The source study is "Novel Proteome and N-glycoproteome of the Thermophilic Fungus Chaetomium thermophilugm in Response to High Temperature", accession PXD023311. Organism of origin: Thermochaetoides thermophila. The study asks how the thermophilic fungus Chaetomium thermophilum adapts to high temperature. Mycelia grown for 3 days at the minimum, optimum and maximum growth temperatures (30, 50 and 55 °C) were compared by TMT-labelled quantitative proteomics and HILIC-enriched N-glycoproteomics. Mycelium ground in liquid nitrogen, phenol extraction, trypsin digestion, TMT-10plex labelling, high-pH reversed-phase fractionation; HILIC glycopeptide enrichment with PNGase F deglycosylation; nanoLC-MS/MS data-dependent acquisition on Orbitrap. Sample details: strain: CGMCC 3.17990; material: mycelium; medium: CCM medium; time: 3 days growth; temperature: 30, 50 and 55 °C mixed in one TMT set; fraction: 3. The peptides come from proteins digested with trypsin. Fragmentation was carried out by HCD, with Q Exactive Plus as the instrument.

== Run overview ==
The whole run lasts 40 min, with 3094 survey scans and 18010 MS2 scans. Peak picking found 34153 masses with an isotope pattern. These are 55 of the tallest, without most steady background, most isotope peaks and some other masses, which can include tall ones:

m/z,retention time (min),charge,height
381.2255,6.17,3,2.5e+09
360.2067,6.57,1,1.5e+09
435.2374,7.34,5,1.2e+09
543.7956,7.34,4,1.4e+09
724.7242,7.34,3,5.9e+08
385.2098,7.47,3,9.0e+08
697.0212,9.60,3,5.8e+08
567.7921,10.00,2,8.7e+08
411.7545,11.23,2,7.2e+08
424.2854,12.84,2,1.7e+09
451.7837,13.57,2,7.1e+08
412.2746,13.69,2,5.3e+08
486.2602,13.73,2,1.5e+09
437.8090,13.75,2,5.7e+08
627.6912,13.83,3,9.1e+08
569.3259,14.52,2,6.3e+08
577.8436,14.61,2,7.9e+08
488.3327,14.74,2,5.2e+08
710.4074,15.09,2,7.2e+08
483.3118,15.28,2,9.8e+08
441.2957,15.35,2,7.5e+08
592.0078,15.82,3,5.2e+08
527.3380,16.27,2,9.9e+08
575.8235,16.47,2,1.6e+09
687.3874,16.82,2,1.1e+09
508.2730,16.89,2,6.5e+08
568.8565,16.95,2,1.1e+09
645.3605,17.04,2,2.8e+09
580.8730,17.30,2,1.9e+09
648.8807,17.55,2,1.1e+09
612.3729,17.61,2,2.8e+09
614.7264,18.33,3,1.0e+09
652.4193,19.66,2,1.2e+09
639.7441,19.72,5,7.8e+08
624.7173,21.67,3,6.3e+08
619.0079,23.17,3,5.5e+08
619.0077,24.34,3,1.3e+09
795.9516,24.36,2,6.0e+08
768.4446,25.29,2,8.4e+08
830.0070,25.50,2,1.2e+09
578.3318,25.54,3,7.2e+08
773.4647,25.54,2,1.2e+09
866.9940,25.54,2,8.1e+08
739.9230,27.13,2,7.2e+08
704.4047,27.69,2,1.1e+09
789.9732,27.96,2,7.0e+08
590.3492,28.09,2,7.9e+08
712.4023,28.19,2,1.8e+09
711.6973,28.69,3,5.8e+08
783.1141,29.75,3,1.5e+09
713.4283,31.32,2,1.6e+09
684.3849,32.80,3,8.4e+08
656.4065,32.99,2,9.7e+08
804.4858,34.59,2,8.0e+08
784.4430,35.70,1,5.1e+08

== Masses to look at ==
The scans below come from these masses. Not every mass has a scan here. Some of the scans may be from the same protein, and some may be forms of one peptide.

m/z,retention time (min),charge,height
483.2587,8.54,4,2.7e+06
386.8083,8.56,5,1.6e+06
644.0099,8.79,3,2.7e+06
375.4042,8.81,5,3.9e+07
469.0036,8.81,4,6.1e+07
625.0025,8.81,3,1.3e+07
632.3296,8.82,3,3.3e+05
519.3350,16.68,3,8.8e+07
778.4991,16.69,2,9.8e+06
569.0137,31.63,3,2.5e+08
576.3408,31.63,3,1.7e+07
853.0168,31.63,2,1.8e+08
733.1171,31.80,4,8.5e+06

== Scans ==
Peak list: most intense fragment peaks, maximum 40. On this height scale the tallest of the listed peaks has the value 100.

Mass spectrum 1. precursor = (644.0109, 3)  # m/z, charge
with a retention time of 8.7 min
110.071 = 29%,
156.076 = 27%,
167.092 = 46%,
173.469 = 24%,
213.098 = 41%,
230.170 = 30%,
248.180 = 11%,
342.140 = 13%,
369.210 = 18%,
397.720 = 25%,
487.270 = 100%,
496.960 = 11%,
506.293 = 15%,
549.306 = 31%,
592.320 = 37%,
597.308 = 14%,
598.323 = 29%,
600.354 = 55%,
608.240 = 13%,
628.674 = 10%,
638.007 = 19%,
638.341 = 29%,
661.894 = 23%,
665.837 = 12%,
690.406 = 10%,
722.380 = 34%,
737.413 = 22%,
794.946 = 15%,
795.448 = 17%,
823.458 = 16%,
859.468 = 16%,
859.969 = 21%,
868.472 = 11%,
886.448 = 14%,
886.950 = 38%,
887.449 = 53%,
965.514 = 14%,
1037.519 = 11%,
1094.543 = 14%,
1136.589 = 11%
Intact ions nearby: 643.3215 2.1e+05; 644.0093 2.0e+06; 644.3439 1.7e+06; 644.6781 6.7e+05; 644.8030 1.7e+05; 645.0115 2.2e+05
Peptide call: [TMT6plex]-AADLHVEK[TMT6plex]HEEH[Carbamidomethyl]
Conf.: 0.90
Also possible: n/a
From: Uncharacterized protein (CTHT_0002640, G0RZE1, Chaetomium thermophilum)
Assignments: b3+ = 487.270, b4+ = 600.354, y1+ = 213.098, y9++ = 722.380, intact tag = 230.170, imm H = 110.071, parent-NH3+++ = 638.341, b8++ = 661.894, b5+ = 737.413, b11++ iso1 = 859.969, parent-H2O+++ = 638.007, b5++ = 369.210, b10++ iso1 = 795.448, b11++ = 859.468, b10++ = 794.946, parent++ = 965.514, y6+ = 1094.543, y7++ = 597.308, y4+ = 608.240, y2+ = 342.140, y8++ = 665.837

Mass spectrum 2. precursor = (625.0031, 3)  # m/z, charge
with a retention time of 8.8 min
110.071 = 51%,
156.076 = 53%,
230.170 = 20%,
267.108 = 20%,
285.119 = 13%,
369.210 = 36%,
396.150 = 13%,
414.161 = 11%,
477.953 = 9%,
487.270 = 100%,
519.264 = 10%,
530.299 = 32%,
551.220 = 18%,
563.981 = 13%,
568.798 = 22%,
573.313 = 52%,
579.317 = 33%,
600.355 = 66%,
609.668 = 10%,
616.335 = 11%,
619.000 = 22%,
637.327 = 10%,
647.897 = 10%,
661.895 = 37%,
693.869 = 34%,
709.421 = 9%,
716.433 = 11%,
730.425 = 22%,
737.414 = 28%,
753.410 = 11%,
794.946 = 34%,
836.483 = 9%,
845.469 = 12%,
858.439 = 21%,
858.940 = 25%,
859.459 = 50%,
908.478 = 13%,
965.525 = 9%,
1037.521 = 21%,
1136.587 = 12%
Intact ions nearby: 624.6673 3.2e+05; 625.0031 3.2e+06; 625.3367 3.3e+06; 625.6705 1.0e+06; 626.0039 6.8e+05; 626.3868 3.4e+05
Compared with scan 1, this peptide measures about 57.02 Da lighter. Recurring here: scan 1's b3+, b4+, b5+, b5++, b8++, b10++ and b11++. Moved by the same mass, divided by the ion's charge: that scan's y1+ to 156.076, y2+ to 285.119, y4+ to 551.220, y6+ to 1037.521, y7++ to 568.798.
Peptide call: [TMT6plex]-AADLHVEK[TMT6plex]HEEH
Conf.: 0.99
Also possible: n/a
From: Uncharacterized protein (CTHT_0002640, G0RZE1, Chaetomium thermophilum)
Assignments: b3+ = 487.270, b4+ = 600.355, y1+ = 156.076, imm H = 110.071, b11++ = 859.459, b8++ = 661.895, b5++ = 369.210, y9++ = 693.869, b10++ = 794.946, b5+ = 737.414, y7++ = 568.798, b9++ = 730.425, parent-H2O+++ = 619.000, y6+ = 1037.521, y2-H2O+ = 267.108, intact tag = 230.170, y4+ = 551.220, y2+ = 285.119, y5+ = 908.478, y3-H2O+ = 396.150, y7+ = 1136.587, y3+ = 414.161, int(EK[TMT6plex]HE) = 753.410, y8++ = 637.327, y6++ = 519.264, a5+ = 709.421, b7+ = 965.525, b6+ = 836.483

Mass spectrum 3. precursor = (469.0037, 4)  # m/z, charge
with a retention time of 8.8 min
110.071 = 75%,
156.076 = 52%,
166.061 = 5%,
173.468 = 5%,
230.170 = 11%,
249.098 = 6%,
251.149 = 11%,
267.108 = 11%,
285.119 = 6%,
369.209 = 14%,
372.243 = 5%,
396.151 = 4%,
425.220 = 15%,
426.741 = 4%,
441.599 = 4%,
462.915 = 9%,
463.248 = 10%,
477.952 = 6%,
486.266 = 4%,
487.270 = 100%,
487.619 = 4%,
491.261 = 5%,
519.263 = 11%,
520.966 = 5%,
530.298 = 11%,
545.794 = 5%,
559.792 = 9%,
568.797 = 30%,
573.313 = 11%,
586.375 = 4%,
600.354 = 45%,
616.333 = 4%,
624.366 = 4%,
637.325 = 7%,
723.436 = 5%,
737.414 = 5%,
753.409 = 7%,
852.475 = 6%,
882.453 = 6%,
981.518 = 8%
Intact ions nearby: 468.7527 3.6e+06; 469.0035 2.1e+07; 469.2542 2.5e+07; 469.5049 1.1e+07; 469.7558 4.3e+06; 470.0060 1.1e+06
The same neutral mass as scan 2, in a different charge state and at about the same time. Shared peaks include scan 2's b4+, b5+, b5++, y1+, y2+, y6++, y7++ and y8++.
Peptide call: [TMT6plex]-AADLHVEK[TMT6plex]HEEH
Conf.: 0.99
Also possible: n/a
From: Uncharacterized protein (CTHT_0002640, G0RZE1, Chaetomium thermophilum)
Assignments: b3+ = 487.270, imm H = 110.071, y1+ = 156.076, b4+ = 600.354, y7++ = 568.797, y8+++ = 425.220, b5++ = 369.209, intact tag = 230.170, b10+++ = 530.298, y2-H2O+ = 267.108, b11+++ = 573.313, int(LH) = 251.149, y6++ = 519.263, y9+++ iso1 = 463.248, y7-H2O++ = 559.792, y9+++ = 462.915, y8++ = 637.325, int(EK[TMT6plex]HE) = 753.409, y2+ = 285.119, b5+ = 737.414, b2+ = 372.243, int(HVEK[TMT6plex]) = 723.436, int(VEK[TMT6plex]) = 586.375, int(EK[TMT6plex]H) = 624.366, b8+++ = 441.599, y3-H2O+ = 396.151

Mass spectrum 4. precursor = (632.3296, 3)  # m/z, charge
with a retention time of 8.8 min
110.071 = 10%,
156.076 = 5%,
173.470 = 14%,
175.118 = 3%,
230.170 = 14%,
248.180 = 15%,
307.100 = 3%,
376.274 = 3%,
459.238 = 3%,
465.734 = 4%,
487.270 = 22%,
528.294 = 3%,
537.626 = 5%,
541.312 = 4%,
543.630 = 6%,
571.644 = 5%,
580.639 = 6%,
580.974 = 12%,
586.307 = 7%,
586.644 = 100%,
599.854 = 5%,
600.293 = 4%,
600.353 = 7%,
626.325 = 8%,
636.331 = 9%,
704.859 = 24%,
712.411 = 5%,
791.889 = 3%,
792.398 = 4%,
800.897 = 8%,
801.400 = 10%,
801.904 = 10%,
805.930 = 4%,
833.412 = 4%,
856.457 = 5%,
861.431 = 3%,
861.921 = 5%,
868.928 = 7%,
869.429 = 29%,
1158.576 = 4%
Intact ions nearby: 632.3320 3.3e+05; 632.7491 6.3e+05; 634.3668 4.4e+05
Relative to scan 2, the neutral mass is about 21.98 Da heavier. Shared peaks include that scan's b3+, b4+ and y1+. Moved by the same mass, divided by the ion's charge: scan 2's y2+ to 307.100, y7+ to 1158.576, y9++ to 704.859.
Peptide call: [TMT6plex]-AADLHVEK[TMT6plex]HEEH with a sodium ion in place of a proton (+21.982 Da); the site is not settled
Conf.: 0.90
Also possible: n/a
From: Uncharacterized protein (CTHT_0002640, G0RZE1, Chaetomium thermophilum)
Assignments: y9++ = 704.859, b3+ = 487.270, intact tag = 230.170, imm H = 110.071, parent-H2O+++ = 626.325, b4+ = 600.353, y1+ = 156.076, y7+ = 1158.576, y5++ = 465.734, y2+ = 307.100

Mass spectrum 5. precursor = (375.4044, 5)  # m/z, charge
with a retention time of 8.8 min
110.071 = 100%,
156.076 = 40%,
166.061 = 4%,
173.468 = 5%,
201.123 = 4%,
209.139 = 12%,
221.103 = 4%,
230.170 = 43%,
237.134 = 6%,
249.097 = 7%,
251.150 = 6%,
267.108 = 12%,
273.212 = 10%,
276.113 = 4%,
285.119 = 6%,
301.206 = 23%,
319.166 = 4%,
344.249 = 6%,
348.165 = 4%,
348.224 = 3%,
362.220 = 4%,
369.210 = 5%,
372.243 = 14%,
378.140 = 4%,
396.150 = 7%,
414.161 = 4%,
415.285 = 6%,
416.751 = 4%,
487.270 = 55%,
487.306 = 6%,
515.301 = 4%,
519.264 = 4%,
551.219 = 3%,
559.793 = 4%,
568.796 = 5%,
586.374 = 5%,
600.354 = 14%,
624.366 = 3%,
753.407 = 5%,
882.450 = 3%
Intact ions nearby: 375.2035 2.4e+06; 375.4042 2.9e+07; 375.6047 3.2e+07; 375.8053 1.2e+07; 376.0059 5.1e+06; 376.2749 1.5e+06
Same neutral mass as scan 3, in a different charge state and at about the same time. The peaks in common include that scan's b2+, b3+, b4+, b5++, y1+, y2+, y6++ and y7++.
Peptide call: [TMT6plex]-AADLHVEK[TMT6plex]HEEH
Conf.: 0.99
Also possible: n/a
From: Uncharacterized protein (CTHT_0002640, G0RZE1, Chaetomium thermophilum)
Assignments: imm H = 110.071, b3+ = 487.270, intact tag = 230.170, y1+ = 156.076, b1+ = 301.206, b2+ = 372.243, b4+ = 600.354, int(HV-CO) = 209.139, y2-H2O+ = 267.108, a1+ = 273.212, y3-H2O+ = 396.150, a2+ = 344.249, int(HV) = 237.134, y2+ = 285.119, int(EK[TMT6plex]) = 487.306, int(LH) = 251.150, b5++ = 369.210, int(VEK[TMT6plex]) = 586.374, int(EK[TMT6plex]HE) = 753.407, y7++ = 568.796, y7-H2O++ = 559.793, y3+ = 414.161, y6++ = 519.264, y4++ = 276.113, int(EK[TMT6plex]H) = 624.366, y4+ = 551.219

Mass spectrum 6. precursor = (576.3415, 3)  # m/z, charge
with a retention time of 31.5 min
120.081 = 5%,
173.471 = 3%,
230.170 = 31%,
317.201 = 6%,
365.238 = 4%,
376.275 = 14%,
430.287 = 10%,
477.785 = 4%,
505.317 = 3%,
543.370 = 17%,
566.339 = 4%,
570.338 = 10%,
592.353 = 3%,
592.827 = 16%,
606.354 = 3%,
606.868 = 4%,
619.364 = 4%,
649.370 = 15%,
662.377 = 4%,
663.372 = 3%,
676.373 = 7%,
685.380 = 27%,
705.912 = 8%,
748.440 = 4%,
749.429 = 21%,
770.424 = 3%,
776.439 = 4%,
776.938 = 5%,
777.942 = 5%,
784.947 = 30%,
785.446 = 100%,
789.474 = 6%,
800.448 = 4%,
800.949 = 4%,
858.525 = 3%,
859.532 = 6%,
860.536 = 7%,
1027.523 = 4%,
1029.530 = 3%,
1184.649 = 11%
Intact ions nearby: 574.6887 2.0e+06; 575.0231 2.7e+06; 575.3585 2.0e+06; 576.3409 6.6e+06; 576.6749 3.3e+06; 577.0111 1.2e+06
Peptide call: no confident match

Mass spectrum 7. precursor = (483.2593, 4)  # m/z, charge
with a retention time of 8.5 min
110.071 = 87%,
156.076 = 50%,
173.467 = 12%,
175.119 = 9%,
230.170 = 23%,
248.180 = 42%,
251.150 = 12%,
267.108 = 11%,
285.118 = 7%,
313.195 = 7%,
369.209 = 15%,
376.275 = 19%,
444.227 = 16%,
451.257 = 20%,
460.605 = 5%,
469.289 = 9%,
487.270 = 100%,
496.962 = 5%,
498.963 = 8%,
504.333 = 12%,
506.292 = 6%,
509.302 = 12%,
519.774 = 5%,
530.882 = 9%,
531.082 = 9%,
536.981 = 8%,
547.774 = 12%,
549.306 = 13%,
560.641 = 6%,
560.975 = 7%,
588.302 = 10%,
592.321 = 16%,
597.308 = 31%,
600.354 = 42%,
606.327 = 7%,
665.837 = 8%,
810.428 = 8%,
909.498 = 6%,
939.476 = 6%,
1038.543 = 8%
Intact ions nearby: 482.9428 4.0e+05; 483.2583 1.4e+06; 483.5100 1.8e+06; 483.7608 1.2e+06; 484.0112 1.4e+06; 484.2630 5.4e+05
Same neutral mass as scan 1, at another charge and at about the same time. A modification may sit on another residue here, which would move the fragments between the two sites. Recurring here: scan 1's b3+, b4+, b5++, y7++ and y8++.
Peptide call: [TMT6plex]-AADLHVEK[TMT6plex]H[Carbamidomethyl]EEH
Conf.: 0.55
Also possible: [TMT6plex]-AADLHVE[Carbamidomethyl]K[TMT6plex]HEEH, 0.15; [TMT6plex]-AADLHVEK[TMT6plex]HE[Carbamidomethyl]EH, 0.15
These differ only in where the modification sits.
From: Uncharacterized protein (CTHT_0002640, G0RZE1, Chaetomium thermophilum)
Assignments for the leading candidate: b3+ = 487.270, imm H = 110.071, y1+ = 156.076, b4+ = 600.354, y7++ = 597.308, intact tag = 230.170, y8+++ = 444.227, b11+++ = 592.321, b5++ = 369.209, b10+++ = 549.306, int(LH) = 251.150, y6++ = 547.774, y2-H2O+ = 267.108, y7-H2O++ = 588.302, int(EK[TMT6plex]H[Carbamidomethyl]E) = 810.428, y8++ = 665.837, y2+ = 285.118, b9+++ = 506.292

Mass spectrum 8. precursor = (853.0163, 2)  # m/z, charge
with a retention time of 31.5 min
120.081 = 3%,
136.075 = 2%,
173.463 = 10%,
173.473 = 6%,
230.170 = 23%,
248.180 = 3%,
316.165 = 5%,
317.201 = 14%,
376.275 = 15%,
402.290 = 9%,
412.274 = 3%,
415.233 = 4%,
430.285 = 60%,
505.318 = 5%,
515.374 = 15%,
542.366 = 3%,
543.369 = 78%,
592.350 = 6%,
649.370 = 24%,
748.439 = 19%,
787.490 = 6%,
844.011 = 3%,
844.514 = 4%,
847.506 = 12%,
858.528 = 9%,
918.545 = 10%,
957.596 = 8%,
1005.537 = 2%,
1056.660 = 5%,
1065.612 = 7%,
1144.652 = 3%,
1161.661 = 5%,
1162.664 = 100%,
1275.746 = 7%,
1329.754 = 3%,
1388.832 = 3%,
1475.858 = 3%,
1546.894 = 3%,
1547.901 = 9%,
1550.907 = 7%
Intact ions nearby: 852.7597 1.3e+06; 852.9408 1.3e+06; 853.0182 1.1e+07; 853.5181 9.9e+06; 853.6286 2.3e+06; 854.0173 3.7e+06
Peptide call: [TMT6plex]-SLIPFAVVGSEK[TMT6plex]
Conf.: 0.99
Also possible: n/a
From: Putative GTP binding protein (CTHT_0001700, G0RZ49, Chaetomium thermophilum)
Assignments: y9+ = 1162.664, b3+ = 543.369, b2+ = 430.285, y4+ = 649.370, intact tag = 230.170, y5+ = 748.439, a3+ = 515.374, y1+ = 376.275, b1+ = 317.201, y6+ = 847.506, y7+ = 918.545, a2+ = 402.290, b6+ = 858.528, b7+ = 957.596, y8+ = 1065.612, y10+ = 1275.746, y3+ = 592.350, b5+ = 787.490, int(PFA) = 316.165, y2+ = 505.318, b8+ = 1056.660, int(PFAV) = 415.233, parent-H2O++ iso1 = 844.514, y11+ = 1388.832, imm F = 120.081, b2-H2O+ = 412.274, y9-H2O+ = 1144.652, b11+ = 1329.754, parent-H2O++ = 844.011

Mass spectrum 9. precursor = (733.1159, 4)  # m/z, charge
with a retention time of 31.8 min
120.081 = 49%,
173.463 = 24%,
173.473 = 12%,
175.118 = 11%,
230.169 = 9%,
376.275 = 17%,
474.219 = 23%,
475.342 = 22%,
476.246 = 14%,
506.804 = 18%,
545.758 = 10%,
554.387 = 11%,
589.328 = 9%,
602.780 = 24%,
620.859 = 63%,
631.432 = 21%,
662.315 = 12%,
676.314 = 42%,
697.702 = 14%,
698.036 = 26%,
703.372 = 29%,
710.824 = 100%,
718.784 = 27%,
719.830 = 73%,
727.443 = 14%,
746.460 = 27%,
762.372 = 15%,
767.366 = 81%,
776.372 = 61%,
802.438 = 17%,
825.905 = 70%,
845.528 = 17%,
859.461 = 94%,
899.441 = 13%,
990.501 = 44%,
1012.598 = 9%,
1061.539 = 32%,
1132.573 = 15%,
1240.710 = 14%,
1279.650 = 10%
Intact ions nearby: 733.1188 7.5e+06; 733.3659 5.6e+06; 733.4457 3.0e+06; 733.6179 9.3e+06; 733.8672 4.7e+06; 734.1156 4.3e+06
Peptide call: [TMT6plex]-GVHDGHEENFSIVFAAMGVNLETAR
Conf.: 0.99
Also possible: n/a
From: Vacuolar proton pump subunit B (CTHT_0005300, G0RY39, Chaetomium thermophilum)
Assignments: b11-H2O++ = 710.824, y8+ = 859.461, b12-H2O++ = 767.366, b11++ = 719.830, b13++ = 825.905, b12++ = 776.372, imm F = 120.081, y9+ = 990.501, b10++ = 676.314, y10+ = 1061.539, y6+ = 703.372, b9++ = 602.780, y7+ = 802.438, y11+ = 1132.573, y4+ = 476.246, b14++ = 899.441, y1+ = 175.118, y12+ = 1279.650, b8++ = 545.758, y5+ = 589.328, intact tag = 230.169

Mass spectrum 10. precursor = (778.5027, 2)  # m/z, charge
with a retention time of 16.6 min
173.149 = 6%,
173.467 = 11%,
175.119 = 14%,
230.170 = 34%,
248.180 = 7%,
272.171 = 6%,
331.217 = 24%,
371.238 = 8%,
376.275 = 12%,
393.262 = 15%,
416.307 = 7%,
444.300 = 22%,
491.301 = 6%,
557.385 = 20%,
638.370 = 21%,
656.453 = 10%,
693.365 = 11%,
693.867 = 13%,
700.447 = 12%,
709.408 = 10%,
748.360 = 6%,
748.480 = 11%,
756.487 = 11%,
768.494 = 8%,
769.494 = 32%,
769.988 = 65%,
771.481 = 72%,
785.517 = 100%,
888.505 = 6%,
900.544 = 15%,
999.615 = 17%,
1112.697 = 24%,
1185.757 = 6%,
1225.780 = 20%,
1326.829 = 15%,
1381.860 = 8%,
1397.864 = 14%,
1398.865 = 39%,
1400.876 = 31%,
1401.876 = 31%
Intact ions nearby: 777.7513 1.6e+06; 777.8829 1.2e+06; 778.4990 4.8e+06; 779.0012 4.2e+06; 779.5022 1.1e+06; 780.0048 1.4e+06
Peptide call: [TMT6plex]-TIIVN[Deamidated]GK[TMT6plex]PVR
Conf.: 0.99
Also possible: n/a
From: Putative GTP binding protein (CTHT_0001700, G0RZ49, Chaetomium thermophilum)
Assignments: y5+ = 785.517, b5+ = 771.481, parent-NH3++ = 769.988, intact tag = 230.170, parent-H2O++ = 769.494, b1+ = 331.217, y8+ = 1112.697, b2+ = 444.300, y9+ = 1225.780, b3+ = 557.385, y7+ = 999.615, y6+ = 900.544, y5++ = 393.262, y1+ = 175.119, b4+ = 656.453, y5-NH3+ = 768.494, y3+ = 371.238, a2+ = 416.307, b7+ = 1185.757

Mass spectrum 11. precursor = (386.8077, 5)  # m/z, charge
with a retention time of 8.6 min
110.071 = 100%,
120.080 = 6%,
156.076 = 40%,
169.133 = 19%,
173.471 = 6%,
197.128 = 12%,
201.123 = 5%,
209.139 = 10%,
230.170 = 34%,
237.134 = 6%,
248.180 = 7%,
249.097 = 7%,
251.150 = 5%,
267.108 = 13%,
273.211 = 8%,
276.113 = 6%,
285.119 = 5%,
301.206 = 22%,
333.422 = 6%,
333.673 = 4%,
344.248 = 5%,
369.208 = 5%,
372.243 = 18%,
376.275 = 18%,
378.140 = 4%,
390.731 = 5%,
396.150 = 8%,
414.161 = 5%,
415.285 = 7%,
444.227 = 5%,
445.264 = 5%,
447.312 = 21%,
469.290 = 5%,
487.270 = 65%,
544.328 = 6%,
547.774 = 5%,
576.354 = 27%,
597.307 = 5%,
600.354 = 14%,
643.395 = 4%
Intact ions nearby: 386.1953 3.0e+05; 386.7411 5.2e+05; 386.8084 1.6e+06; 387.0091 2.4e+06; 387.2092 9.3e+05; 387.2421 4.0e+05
Peptide call: [TMT6plex]-AADLHVEK[TMT6plex]H[Carbamidomethyl]EEH
Conf.: 0.45
Also possible: [TMT6plex]-AADLHVE[Carbamidomethyl]K[TMT6plex]HEEH, 0.25
These differ only in where the modification sits.
From: Uncharacterized protein (CTHT_0002640, G0RZE1, Chaetomium thermophilum), if the peptide is right
Assignments for the leading candidate: imm H = 110.071, b3+ = 487.270, y1+ = 156.076, intact tag = 230.170, b1+ = 301.206, b2+ = 372.243, b4+ = 600.354, y2-H2O+ = 267.108, int(HV-CO) = 209.139, y3-H2O+ = 396.150, a1+ = 273.211, int(HV) = 237.134, int(LH) = 251.150, y6++ = 547.774, b5++ = 369.208, y8+++ = 444.227, y7++ = 597.307, y3+ = 414.161, a2+ = 344.248, y2+ = 285.119

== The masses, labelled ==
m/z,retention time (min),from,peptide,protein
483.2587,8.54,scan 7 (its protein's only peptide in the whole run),[TMT6plex]-AADLHVEK[TMT6plex]H[Carbamidomethyl]EEH (site uncertain),Uncharacterized protein (G0RZE1) (rests on one peptide)
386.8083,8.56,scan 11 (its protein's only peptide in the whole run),[TMT6plex]-AADLHVEK[TMT6plex]H[Carbamidomethyl]EEH (only a guess),"Uncharacterized protein (G0RZE1), if the peptide is right (rests on one peptide)"
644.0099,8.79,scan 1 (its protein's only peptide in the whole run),[TMT6plex]-AADLHVEK[TMT6plex]HEEH[Carbamidomethyl],Uncharacterized protein (G0RZE1) (rests on one peptide)
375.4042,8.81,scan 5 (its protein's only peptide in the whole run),[TMT6plex]-AADLHVEK[TMT6plex]HEEH,Uncharacterized protein (G0RZE1) (rests on one peptide)
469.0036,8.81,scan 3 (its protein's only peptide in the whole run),[TMT6plex]-AADLHVEK[TMT6plex]HEEH,Uncharacterized protein (G0RZE1) (rests on one peptide)
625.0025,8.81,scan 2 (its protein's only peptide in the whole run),[TMT6plex]-AADLHVEK[TMT6plex]HEEH,Uncharacterized protein (G0RZE1) (rests on one peptide)
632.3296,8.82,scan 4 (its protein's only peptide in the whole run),"[TMT6plex]-AADLHVEK[TMT6plex]HEEH and a sodium ion in place of a proton (+21.982 Da), position not fixed by the fragments",Uncharacterized protein (G0RZE1) (rests on one peptide)
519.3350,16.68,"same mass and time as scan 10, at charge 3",[TMT6plex]-TIIVN[Deamidated]GK[TMT6plex]PVR,Putative GTP binding protein (G0RZ49)
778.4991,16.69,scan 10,[TMT6plex]-TIIVN[Deamidated]GK[TMT6plex]PVR,Putative GTP binding protein (G0RZ49)
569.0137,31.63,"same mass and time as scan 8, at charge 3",[TMT6plex]-SLIPFAVVGSEK[TMT6plex],Putative GTP binding protein (G0RZ49)
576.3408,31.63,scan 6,unknown,-
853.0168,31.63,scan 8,[TMT6plex]-SLIPFAVVGSEK[TMT6plex],Putative GTP binding protein (G0RZ49)
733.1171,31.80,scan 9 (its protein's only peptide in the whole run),[TMT6plex]-GVHDGHEENFSIVFAAMGVNLETAR,Vacuolar proton pump subunit B (G0RY39) (rests on one peptide)

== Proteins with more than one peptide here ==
- Scans 8 and 10: 2 peptides of Putative GTP binding protein (CTHT_0001700, G0RZ49, Chaetomium thermophilum). These scans cover residues 229-250 of its 343 residues.